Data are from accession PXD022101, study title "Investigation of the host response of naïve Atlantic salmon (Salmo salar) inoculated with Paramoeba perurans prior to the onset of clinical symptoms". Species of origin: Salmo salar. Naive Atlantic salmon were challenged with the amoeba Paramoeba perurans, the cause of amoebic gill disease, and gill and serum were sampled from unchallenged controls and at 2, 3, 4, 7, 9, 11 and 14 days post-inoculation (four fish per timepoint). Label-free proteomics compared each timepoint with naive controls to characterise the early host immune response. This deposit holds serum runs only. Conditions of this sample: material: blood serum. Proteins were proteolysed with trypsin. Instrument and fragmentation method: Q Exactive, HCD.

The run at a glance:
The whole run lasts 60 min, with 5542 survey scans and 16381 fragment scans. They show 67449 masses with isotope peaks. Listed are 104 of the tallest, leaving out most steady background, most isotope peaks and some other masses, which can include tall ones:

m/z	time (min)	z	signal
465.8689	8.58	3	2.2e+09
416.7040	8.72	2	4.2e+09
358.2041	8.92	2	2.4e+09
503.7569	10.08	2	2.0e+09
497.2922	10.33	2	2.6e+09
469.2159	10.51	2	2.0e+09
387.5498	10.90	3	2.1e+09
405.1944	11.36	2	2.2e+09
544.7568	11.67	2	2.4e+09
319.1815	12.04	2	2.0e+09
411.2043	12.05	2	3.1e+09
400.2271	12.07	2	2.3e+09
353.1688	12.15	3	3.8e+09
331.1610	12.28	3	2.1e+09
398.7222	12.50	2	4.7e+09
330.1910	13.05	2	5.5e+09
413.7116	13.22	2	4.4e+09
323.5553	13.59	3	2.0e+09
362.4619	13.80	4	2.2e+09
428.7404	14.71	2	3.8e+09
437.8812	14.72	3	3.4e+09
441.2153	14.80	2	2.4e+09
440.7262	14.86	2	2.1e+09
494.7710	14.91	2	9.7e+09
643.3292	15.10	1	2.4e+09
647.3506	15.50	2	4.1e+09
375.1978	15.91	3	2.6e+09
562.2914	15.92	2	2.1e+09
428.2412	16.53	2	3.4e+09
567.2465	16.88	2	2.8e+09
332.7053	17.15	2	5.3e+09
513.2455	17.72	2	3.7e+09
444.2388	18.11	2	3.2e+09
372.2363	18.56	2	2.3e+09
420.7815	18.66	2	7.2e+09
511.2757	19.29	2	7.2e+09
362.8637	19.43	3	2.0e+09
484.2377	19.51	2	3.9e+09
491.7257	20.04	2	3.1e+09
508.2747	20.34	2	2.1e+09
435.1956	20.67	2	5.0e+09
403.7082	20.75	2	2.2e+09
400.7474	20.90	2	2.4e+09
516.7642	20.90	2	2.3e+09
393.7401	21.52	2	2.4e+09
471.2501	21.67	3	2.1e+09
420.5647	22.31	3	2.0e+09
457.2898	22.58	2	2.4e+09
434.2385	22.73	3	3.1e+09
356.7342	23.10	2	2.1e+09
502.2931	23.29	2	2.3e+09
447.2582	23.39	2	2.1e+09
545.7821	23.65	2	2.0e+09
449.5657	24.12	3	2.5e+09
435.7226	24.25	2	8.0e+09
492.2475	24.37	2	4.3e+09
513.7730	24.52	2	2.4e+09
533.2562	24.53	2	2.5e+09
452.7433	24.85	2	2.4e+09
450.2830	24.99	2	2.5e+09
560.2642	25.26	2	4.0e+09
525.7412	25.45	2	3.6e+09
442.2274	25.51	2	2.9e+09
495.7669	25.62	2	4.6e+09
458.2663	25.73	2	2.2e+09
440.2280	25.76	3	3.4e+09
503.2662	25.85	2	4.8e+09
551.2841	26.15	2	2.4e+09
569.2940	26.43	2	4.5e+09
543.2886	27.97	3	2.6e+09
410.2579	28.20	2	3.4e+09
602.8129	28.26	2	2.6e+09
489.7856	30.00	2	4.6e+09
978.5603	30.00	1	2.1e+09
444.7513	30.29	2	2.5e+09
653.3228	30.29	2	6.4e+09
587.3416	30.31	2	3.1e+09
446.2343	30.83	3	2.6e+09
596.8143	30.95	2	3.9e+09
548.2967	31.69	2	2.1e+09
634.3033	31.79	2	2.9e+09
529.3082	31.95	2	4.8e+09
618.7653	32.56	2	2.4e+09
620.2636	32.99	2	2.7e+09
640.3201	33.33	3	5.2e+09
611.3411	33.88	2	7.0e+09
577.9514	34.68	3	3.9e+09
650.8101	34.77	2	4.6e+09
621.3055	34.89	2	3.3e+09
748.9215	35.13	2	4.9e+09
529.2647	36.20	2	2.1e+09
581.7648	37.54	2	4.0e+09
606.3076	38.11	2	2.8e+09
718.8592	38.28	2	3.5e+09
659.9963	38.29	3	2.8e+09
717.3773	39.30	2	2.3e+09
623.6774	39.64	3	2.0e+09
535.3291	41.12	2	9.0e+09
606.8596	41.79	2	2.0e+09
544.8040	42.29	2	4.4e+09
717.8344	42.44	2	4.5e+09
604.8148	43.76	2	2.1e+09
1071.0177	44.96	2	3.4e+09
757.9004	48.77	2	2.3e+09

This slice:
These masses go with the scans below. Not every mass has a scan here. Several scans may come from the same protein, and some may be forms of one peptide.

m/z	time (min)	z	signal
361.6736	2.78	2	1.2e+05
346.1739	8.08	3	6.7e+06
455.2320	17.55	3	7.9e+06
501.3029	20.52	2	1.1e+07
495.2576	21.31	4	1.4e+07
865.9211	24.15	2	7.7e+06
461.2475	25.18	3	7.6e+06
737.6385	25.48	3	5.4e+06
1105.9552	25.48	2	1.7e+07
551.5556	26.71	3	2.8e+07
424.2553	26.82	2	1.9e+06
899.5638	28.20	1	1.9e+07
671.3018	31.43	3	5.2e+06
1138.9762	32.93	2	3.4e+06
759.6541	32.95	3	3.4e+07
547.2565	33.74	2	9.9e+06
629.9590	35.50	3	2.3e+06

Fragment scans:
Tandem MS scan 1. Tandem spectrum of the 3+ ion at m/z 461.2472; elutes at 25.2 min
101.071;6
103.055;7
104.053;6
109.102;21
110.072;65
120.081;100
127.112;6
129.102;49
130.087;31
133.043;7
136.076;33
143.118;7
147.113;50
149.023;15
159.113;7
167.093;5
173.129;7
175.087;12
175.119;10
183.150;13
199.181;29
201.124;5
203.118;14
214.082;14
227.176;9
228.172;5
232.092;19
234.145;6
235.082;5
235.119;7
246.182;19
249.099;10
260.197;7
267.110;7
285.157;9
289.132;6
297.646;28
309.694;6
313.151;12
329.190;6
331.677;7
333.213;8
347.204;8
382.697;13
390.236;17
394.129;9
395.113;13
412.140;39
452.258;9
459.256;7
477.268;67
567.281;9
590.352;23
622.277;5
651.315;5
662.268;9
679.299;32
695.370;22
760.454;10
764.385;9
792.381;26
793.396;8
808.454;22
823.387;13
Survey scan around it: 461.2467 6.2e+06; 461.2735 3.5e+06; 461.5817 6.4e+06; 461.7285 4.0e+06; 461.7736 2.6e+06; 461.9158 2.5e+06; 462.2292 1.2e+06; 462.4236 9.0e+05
Peptide: C[+57.0215]NHPLGLISGSVK (prob. 99%)
Protein: ferroxidase (f5, A0A1S3NXF1)
What each peak is: [(110.072, "imm H"), (129.102, "y1-H2O+"), (130.087, "y1-NH3+"), (133.043, "a1+"), (147.113, "y1+"), (173.129, "int(IS-CO)"), (199.181, "int(LI-CO)"), (201.124, "int(IS)"), (214.082, "int(SGS-H2O)"), (227.176, "int(LI)"), (228.172, "y2-H2O+"), (232.092, "int(SGS)"), (235.119, "int(HP)"), (246.182, "y2+"), (333.213, "y3+"), (390.236, "y4+"), (394.129, "b3-H2O+"), (395.113, "b3-NH3+"), (412.140, "b3+"), (459.256, "y5-H2O+"), (477.268, "y5+"), (590.352, "y6+"), (622.277, "b5+"), (662.268, "b6-NH3+"), (679.299, "b6+"), (760.454, "y8+"), (764.385, "a7+"), (792.381, "b7+")]

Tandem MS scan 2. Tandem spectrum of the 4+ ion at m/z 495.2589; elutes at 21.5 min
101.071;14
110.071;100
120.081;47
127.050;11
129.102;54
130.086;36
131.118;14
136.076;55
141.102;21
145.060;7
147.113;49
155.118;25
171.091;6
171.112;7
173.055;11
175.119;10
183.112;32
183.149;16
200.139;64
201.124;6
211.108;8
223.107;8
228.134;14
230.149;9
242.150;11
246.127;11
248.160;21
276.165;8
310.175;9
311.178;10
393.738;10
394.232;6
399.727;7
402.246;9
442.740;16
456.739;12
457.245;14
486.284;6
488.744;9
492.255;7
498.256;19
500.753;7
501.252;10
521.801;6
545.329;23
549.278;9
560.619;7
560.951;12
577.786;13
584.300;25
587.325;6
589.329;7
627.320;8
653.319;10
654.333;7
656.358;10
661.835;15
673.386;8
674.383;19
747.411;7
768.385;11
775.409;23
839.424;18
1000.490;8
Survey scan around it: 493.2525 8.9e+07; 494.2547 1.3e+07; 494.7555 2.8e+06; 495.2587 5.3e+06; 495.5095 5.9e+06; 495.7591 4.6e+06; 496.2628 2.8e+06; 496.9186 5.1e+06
Peptide: NLASRPYSLHANGVSYTK (prob. 99%)
Protein: ferroxidase (f5, A0A1S3NXF1)
What each peak is: [(110.071, "imm H"), (129.102, "y1-H2O+"), (130.086, "y1-NH3+"), (136.076, "imm Y"), (147.113, "y1+"), (183.112, "int(SL-H2O)"), (200.139, "a2+"), (201.124, "int(SL)"), (211.108, "b2-NH3+"), (228.134, "b2+"), (230.149, "y2-H2O+"), (248.160, "y2+"), (311.178, "b6-H2O++"), (488.744, "y9++"), (498.256, "y4+"), (560.619, "y15+++"), (560.951, "y15+++ isotope"), (584.300, "y16+++"), (768.385, "y7+"), (839.424, "y8+")]

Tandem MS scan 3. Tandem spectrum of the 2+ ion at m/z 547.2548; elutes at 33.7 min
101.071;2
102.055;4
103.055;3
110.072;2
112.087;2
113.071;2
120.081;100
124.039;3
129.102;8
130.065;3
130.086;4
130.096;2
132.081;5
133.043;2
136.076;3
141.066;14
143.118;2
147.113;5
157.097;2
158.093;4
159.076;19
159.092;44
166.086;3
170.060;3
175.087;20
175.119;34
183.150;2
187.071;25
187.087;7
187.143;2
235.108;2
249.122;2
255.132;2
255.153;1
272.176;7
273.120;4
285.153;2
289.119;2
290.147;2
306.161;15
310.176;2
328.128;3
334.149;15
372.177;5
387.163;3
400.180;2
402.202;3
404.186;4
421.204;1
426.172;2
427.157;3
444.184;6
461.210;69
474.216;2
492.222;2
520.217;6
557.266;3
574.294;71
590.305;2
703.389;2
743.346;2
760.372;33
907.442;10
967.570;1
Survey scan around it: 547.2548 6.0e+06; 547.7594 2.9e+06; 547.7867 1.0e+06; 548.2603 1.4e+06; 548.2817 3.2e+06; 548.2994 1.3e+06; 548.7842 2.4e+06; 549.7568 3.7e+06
Peptide: GEFWLGNDR (prob. 99%)
Protein: Fibroleukin (FGL2, B5X3Z5)
What each peak is: [(102.055, "imm E"), (112.087, "imm R-NH3"), (120.081, "imm F"), (158.093, "y1-NH3+"), (159.076, "a2+"), (159.092, "imm W"), (175.119, "y1+"), (187.071, "b2+"), (273.120, "y2-NH3+"), (285.153, "int(LGN)"), (290.147, "y2+"), (372.177, "y6-NH3++"), (387.163, "y3-NH3+"), (400.180, "int(LGND)"), (404.186, "y3+"), (444.184, "y4-NH3+"), (461.210, "y4+"), (492.222, "a4+"), (520.217, "b4+"), (557.266, "y5-NH3+"), (574.294, "y5+"), (743.346, "y6-NH3+"), (760.372, "y6+"), (907.442, "y7+")]

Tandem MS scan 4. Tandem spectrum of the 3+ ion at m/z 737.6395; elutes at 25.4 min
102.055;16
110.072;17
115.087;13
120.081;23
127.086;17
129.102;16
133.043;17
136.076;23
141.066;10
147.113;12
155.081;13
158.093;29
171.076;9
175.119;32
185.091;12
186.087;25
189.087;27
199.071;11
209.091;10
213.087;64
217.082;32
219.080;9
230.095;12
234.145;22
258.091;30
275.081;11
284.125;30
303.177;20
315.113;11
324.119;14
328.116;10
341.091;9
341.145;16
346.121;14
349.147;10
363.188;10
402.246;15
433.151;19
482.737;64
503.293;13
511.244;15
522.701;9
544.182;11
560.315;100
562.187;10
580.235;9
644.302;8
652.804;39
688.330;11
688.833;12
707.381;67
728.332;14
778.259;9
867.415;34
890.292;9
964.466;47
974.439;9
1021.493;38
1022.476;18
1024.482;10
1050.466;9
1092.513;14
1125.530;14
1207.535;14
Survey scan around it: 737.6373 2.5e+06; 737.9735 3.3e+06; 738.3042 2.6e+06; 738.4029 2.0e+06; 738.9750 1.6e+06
Peptide: SEESC[+57.0215]NAEPDAGPC[+57.0215]FGTVQR (prob. 99%)
Protein: Protein AMBP (LOC100136563, A0A1S3LTS1)
What each peak is: [(102.055, "imm E"), (120.081, "imm F"), (127.086, "int(GP-CO)"), (133.043, "imm C(cam)"), (155.081, "int(GP)"), (158.093, "y1-NH3+"), (175.119, "y1+"), (185.091, "int(PD-CO)"), (186.087, "int(NA)"), (189.087, "a2+"), (199.071, "b2-H2O+"), (213.087, "int(PD)"), (217.082, "b2+"), (230.095, "int(PC[+57.0215]-CO)"), (258.091, "int(PC[+57.0215])"), (275.081, "int(C[+57.0215]N)"), (284.125, "int(PDA)"), (303.177, "y2+"), (315.113, "int(GPC[+57.0215])"), (328.116, "b3-H2O+"), (341.145, "int(PDAG)"), (346.121, "b3+"), (402.246, "y3+"), (433.151, "b4+"), (482.737, "y8++"), (503.293, "y4+"), (511.244, "y9++"), (560.315, "y5+"), (644.302, "y12-NH3++"), (652.804, "y12++"), (707.381, "y6+"), (778.259, "b7+"), (867.415, "y7+"), (890.292, "b8-NH3+"), (964.466, "y8+"), (1021.493, "y9+"), (1092.513, "y10+"), (1207.535, "y11+")]

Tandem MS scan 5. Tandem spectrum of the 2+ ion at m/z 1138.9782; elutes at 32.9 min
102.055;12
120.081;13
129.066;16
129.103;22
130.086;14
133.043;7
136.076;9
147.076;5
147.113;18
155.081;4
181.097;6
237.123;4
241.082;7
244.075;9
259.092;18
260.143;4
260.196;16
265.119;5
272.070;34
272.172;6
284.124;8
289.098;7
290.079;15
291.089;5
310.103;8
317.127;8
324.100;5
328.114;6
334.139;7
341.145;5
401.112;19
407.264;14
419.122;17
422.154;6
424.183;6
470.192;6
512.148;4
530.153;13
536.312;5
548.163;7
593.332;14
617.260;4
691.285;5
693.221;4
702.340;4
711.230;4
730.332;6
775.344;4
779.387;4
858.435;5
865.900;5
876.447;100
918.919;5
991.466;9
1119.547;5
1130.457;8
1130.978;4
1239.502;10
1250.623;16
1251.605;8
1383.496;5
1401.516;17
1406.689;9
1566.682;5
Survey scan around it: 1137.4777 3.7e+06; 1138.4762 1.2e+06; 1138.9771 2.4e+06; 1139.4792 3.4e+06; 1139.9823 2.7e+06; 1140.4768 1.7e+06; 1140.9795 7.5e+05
Peptide: EC[+57.0215]EEYC[+57.0215]GVMKDPGEGEFLK (prob. 99%)
Protein: Protein AMBP (LOC100136563, A0A1S3LTS1)
What each peak is: [(102.055, "a1+"), (120.081, "imm F"), (129.103, "y1-H2O+"), (130.086, "y1-NH3+"), (133.043, "imm C(cam)"), (136.076, "imm Y"), (147.113, "y1+"), (155.081, "int(PG)"), (241.082, "int(EE-H2O)"), (259.092, "int(EE)"), (260.143, "int(MK)"), (260.196, "y2+"), (272.070, "b2-H2O+"), (284.124, "int(PGE)"), (290.079, "b2+"), (317.127, "int(C[+57.0215]GV)"), (324.100, "int(YC[+57.0215])"), (334.139, "int(GEF)"), (341.145, "int(PGEG)"), (401.112, "b3-H2O+"), (407.264, "y3+"), (419.122, "b3+"), (422.154, "int(EEY)"), (530.153, "b4-H2O+"), (536.312, "y4+"), (548.163, "b4+"), (593.332, "y5+"), (617.260, "int(PGEGEF)"), (693.221, "b5-H2O+"), (711.230, "b5+"), (775.344, "y14-NH3++"), (779.387, "y7+"), (858.435, "y8-H2O+"), (876.447, "y8+"), (991.466, "y9+"), (1119.547, "y10+"), (1130.457, "parent-NH3++"), (1250.623, "y11+"), (1383.496, "b11-H2O+"), (1401.516, "b11+"), (1406.689, "y13+")]

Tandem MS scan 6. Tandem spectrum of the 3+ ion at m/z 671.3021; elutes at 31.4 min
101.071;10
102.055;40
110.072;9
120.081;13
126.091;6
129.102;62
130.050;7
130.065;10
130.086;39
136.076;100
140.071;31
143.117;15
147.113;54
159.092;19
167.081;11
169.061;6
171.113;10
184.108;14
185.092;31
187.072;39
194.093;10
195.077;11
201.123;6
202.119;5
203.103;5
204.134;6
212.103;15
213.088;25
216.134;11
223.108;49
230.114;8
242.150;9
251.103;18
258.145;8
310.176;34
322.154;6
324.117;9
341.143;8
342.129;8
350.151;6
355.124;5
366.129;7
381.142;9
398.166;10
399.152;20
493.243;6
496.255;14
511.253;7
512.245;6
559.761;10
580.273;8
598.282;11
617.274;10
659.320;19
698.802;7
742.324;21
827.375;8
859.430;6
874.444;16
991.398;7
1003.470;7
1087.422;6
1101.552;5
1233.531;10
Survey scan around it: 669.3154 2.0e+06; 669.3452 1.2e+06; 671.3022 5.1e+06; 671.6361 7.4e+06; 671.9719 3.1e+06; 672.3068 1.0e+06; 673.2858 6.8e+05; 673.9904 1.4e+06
Peptide: QTEGLSYDDESKYWYK (prob. 99%)
Protein: ferroxidase (f5, A0A1S3NXF1)
What each peak is: [(101.071, "a1+"), (102.055, "imm E"), (129.102, "y1-H2O+"), (130.086, "y1-NH3+"), (136.076, "imm Y"), (143.117, "int(GL-CO)"), (147.113, "y1+"), (159.092, "imm W"), (169.061, "int(EG-H2O)"), (171.113, "int(GL)"), (187.072, "int(EG)"), (201.123, "int(LS)"), (202.119, "a2+"), (212.103, "b2-H2O+"), (213.088, "b2-NH3+"), (216.134, "int(SK)"), (223.108, "int(SY-CO)"), (230.114, "b2+"), (251.103, "int(SY)"), (258.145, "int(GLS)"), (310.176, "y2+"), (322.154, "int(YW-CO)"), (341.143, "b3-H2O+"), (342.129, "b3-NH3+"), (350.151, "int(YW)"), (366.129, "int(SYD)"), (398.166, "b4-H2O+"), (399.152, "b4-NH3+"), (493.243, "y7-H2O++"), (496.255, "y3+"), (511.253, "b5-H2O+"), (559.761, "y8++"), (598.282, "b6-H2O+"), (617.274, "y9++"), (659.320, "y4+"), (698.802, "y10++"), (742.324, "y11++"), (827.375, "y13++"), (874.444, "y6+"), (991.398, "b9-H2O+"), (1233.531, "y9+")]

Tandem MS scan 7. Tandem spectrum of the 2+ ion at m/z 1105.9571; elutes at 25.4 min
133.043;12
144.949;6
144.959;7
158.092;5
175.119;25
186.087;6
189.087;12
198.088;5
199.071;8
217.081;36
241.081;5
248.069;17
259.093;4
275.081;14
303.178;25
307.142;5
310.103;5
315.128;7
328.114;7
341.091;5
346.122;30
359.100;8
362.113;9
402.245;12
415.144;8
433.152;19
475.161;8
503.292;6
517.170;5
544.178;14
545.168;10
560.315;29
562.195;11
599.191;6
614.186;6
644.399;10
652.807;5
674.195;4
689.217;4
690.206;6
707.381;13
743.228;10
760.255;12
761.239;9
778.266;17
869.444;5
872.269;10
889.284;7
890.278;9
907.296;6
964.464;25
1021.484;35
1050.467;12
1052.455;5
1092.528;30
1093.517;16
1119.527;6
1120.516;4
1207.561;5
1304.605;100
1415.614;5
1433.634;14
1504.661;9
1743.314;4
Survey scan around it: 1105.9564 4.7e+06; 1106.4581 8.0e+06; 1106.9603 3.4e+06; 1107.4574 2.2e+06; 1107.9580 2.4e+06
Same neutral mass as scan 4, in a different charge state and at about the same time. The peaks in common include scan 4's y4+, y5+, y6+, y8+, y9+, y10+, y11+ and y12++.
Peptide: SEESC[+57.0215]NAEPDAGPC[+57.0215]FGTVQR (prob. 99%)
Protein: Protein AMBP (LOC100136563, A0A1S3LTS1)
What each peak is: [(133.043, "imm C(cam)"), (158.092, "y1-NH3+"), (175.119, "y1+"), (186.087, "int(NA)"), (189.087, "a2+"), (199.071, "b2-H2O+"), (217.081, "b2+"), (241.081, "int(EE-H2O)"), (248.069, "int(SC[+57.0215])"), (259.093, "int(EE)"), (275.081, "int(C[+57.0215]N)"), (303.178, "y2+"), (315.128, "int(NAE)"), (328.114, "b3-H2O+"), (346.122, "b3+"), (362.113, "int(SC[+57.0215]N)"), (402.245, "y3+"), (415.144, "b4-H2O+"), (433.152, "b4+"), (475.161, "int(C[+57.0215]NAE)"), (503.292, "y4+"), (560.315, "y5+"), (652.807, "y12++"), (689.217, "b6-H2O+"), (690.206, "b6-NH3+"), (707.381, "y6+"), (760.255, "b7-H2O+"), (761.239, "b7-NH3+"), (778.266, "b7+"), (889.284, "b8-H2O+"), (890.278, "b8-NH3+"), (907.296, "b8+"), (964.464, "y8+"), (1021.484, "y9+"), (1092.528, "y10+"), (1207.561, "y11+"), (1304.605, "y12+"), (1415.614, "y13-H2O+"), (1433.634, "y13+"), (1504.661, "y14+")]

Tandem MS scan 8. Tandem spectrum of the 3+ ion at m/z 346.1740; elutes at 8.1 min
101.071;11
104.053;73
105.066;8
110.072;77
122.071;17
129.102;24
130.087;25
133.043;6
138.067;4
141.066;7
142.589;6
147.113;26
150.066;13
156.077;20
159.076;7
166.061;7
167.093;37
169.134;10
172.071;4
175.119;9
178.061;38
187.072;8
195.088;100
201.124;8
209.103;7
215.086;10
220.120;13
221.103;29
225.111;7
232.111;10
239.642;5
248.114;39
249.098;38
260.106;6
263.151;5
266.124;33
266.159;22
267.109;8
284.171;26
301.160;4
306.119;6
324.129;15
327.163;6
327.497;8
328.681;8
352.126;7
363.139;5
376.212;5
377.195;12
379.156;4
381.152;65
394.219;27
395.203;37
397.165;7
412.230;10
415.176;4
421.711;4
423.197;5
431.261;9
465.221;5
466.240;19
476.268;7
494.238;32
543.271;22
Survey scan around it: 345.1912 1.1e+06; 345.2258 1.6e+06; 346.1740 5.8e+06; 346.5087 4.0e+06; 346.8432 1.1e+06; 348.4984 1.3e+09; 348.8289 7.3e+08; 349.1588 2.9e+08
Peptide: GHADLMQHK (prob. 90%)
Protein: Betaine--homocysteine S-methyltransferase 1 (bhmt, B5DGE7)
What each peak is: [(101.071, "imm Q"), (104.053, "imm M"), (110.072, "imm H"), (129.102, "y1-H2O+"), (130.087, "y1-NH3+"), (142.589, "y2++"), (147.113, "y1+"), (159.076, "int(AD-CO)"), (167.093, "a2+"), (187.072, "int(AD)"), (195.088, "b2+"), (209.103, "int(HA)"), (232.111, "int(MQ-CO)"), (248.114, "b3-H2O+"), (260.106, "int(MQ)"), (266.124, "b3+"), (266.159, "y2-H2O+"), (284.171, "y2+"), (324.129, "int(HAD)"), (327.163, "y8+++"), (328.681, "y5++"), (363.139, "b4-H2O+"), (381.152, "b4+"), (394.219, "y3-H2O+"), (395.203, "y3-NH3+"), (397.165, "int(MQH)"), (412.230, "y3+"), (421.711, "y7++"), (466.240, "a5+"), (494.238, "b5+"), (543.271, "y4+")]

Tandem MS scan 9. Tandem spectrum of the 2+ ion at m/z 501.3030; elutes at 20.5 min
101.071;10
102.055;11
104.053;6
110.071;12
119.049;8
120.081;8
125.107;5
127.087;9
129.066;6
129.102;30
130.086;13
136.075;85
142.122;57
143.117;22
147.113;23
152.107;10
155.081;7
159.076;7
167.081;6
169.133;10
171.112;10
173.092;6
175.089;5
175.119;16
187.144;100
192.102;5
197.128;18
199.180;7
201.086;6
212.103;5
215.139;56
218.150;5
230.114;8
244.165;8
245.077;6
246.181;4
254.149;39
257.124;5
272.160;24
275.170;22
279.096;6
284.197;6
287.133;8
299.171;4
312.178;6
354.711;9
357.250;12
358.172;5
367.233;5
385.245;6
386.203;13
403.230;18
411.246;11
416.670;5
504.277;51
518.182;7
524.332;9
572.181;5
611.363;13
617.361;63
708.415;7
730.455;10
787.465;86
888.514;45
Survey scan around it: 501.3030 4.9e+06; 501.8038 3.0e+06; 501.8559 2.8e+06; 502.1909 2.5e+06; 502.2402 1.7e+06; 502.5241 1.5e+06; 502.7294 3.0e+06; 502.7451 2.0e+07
Peptide: ITGIITQGAK (prob. 99%)
Protein: ferroxidase (f5, A0A1S3NXF1)
What each peak is: [(101.071, "imm Q"), (129.066, "int(GA)"), (129.102, "y1-H2O+"), (130.086, "y1-NH3+"), (143.117, "int(GI-CO)"), (147.113, "y1+"), (159.076, "int(TG)"), (171.112, "int(GI)"), (187.144, "a2+"), (197.128, "b2-H2O+"), (212.103, "int(TQ-H2O)"), (215.139, "b2+"), (218.150, "y2+"), (230.114, "int(TQ)"), (244.165, "a3+"), (254.149, "b3-H2O+"), (257.124, "int(QGA)"), (272.160, "b3+"), (275.170, "y3+"), (284.197, "int(GII)"), (287.133, "int(TQG)"), (357.250, "a4+"), (358.172, "int(TQGA)"), (367.233, "b4-H2O+"), (385.245, "b4+"), (386.203, "y4-NH3+"), (403.230, "y4+"), (504.277, "y5+"), (617.361, "y6+"), (787.465, "y8+"), (888.514, "y9+")]

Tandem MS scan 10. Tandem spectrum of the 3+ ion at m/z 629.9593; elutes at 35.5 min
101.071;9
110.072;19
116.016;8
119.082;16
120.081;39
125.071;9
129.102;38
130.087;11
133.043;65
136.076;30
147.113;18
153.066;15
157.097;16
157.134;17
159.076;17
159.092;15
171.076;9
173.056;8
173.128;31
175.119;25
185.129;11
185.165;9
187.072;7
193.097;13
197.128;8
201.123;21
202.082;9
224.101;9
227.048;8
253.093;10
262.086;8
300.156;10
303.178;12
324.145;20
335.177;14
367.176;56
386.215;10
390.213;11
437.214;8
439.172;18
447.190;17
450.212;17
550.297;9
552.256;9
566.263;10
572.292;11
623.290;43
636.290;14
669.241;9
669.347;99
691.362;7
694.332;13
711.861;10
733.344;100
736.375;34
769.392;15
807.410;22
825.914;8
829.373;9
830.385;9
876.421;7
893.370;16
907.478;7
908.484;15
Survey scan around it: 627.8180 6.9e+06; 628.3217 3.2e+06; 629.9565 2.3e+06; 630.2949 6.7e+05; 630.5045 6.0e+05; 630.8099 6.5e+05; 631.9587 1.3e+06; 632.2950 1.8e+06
Peptide: WHDIAIASTC[+57.0215]PWM[+15.9949]QR (prob. 99%)
Protein: Protein AMBP (LOC100136563, A0A1S3LTS1)
What each peak is: [(101.071, "imm Q"), (110.072, "imm H"), (133.043, "imm C(cam)"), (159.092, "imm W"), (175.119, "y1+"), (300.156, "int(DIA)"), (303.178, "y2+"), (324.145, "b2+"), (335.177, "y5-CH4SO++"), (367.176, "y5++"), (386.215, "y3-CH4SO+"), (437.214, "int(HDIA)"), (439.172, "b3+"), (447.190, "y6++"), (450.212, "y3+"), (552.256, "b4+"), (572.292, "y4-CH4SO+"), (623.290, "b5+"), (636.290, "y4+"), (669.347, "y5-CH4SO+"), (733.344, "y5+"), (736.375, "b6+"), (807.410, "b7+"), (829.373, "y6-CH4SO+"), (893.370, "y6+")]

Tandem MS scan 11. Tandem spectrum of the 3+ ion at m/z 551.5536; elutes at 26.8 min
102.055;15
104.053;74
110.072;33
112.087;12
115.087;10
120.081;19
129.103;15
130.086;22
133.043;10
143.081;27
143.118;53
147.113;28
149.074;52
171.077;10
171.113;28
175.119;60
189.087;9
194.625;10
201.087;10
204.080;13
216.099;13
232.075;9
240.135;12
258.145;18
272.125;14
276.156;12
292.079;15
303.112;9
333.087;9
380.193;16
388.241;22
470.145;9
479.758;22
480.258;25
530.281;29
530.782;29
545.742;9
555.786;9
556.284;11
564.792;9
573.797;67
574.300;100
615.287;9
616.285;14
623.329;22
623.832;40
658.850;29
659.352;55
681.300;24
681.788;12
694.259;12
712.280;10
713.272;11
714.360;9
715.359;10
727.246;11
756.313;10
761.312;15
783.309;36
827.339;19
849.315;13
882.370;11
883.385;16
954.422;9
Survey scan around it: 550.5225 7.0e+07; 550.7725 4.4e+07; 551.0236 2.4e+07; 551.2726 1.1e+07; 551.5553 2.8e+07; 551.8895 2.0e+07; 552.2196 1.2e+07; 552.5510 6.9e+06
Peptide: no reliable match

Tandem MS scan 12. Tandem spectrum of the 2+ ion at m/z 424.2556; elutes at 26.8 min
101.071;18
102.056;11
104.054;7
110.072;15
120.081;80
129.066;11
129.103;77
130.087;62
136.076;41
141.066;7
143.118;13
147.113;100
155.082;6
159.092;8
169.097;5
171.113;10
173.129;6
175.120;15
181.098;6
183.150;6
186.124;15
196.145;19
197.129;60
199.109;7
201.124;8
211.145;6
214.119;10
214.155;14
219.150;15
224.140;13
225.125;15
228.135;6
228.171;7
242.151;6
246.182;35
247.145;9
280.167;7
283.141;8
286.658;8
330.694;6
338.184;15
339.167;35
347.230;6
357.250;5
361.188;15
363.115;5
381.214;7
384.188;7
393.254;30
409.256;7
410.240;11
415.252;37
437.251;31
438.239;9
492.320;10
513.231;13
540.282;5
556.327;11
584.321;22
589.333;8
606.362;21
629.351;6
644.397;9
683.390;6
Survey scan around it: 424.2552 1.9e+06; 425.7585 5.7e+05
Peptide: QLNVFVK (prob. 99%)
Protein: a variant or close relative of Betaine--homocysteine S-methyltransferase 1 (bhmt, B5DGE7)
What each peak is: [(101.071, "a1+"), (120.081, "imm F"), (129.103, "y1-H2O+"), (130.087, "y1-NH3+"), (147.113, "y1+"), (186.124, "int(NV-CO)"), (214.119, "int(NV)"), (214.155, "a2+"), (219.150, "int(VF-CO)"), (224.140, "b2-H2O+"), (225.125, "b2-NH3+"), (228.135, "int(LN)"), (228.171, "y2-H2O+"), (242.151, "b2+"), (246.182, "y2+"), (247.145, "int(VF)"), (338.184, "b3-H2O+"), (339.167, "b3-NH3+"), (361.188, "int(NVF)"), (393.254, "y3+"), (415.252, "parent-H2O++"), (437.251, "b4-H2O+"), (438.239, "b4-NH3+"), (492.320, "y4+"), (584.321, "b5-H2O+"), (589.333, "y5-NH3+"), (606.362, "y5+"), (683.390, "b6-H2O+")]

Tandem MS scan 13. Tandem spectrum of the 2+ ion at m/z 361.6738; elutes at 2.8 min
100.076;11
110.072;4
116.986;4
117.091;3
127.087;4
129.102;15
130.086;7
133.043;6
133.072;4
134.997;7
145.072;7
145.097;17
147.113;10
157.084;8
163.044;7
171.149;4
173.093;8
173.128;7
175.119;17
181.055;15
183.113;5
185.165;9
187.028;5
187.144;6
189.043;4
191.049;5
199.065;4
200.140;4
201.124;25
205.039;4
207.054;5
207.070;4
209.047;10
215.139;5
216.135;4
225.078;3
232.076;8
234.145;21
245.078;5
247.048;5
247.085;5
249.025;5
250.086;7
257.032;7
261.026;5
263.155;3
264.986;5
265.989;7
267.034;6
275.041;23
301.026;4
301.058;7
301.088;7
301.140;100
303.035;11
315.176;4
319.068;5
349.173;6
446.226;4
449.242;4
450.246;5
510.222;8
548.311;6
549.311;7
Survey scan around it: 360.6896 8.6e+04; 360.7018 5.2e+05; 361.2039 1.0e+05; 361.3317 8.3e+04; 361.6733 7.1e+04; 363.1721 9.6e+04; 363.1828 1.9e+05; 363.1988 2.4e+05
Peptide: not identified

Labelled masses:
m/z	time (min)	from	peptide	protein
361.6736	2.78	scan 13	not assigned	-
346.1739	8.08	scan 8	GHADLMQHK	bhmt
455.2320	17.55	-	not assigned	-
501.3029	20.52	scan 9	ITGIITQGAK	ferroxidase (A0A1S3NXF1)
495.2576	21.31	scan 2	NLASRPYSLHANGVSYTK	ferroxidase (A0A1S3NXF1)
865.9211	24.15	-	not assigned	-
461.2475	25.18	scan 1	C[+57.0215]NHPLGLISGSVK	ferroxidase (A0A1S3NXF1)
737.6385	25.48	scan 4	SEESC[+57.0215]NAEPDAGPC[+57.0215]FGTVQR	Protein AMBP (A0A1S3LTS1)
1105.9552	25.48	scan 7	SEESC[+57.0215]NAEPDAGPC[+57.0215]FGTVQR	Protein AMBP (A0A1S3LTS1)
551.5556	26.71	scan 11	not assigned	-
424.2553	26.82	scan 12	QLNVFVK	a variant or close relative of bhmt
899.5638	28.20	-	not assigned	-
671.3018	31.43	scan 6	QTEGLSYDDESKYWYK	ferroxidase (A0A1S3NXF1)
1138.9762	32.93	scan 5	EC[+57.0215]EEYC[+57.0215]GVMKDPGEGEFLK	Protein AMBP (A0A1S3LTS1)
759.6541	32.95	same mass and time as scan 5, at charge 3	EC[+57.0215]EEYC[+57.0215]GVMKDPGEGEFLK	Protein AMBP (A0A1S3LTS1)
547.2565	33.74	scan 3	GEFWLGNDR	FGL2
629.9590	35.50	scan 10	WHDIAIASTC[+57.0215]PWM[+15.9949]QR	Protein AMBP (A0A1S3LTS1)

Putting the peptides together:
- Scans 1, 2, 6 and 9: 4 peptides of ferroxidase (f5, A0A1S3NXF1). These scans cover residues 1485-1518, 1733-1745 and 1953-1962 of its 2044 residues.
- Scans 4, 5, 7 and 10: 3 peptides of Protein AMBP (LOC100136563, A0A1S3LTS1). These scans cover residues 43-57, 231-250 and 336-354 of its 356 residues.
- Scans 8 and 12: 2 peptides of Betaine--homocysteine S-methyltransferase 1 (bhmt, B5DGE7) or of its close relatives.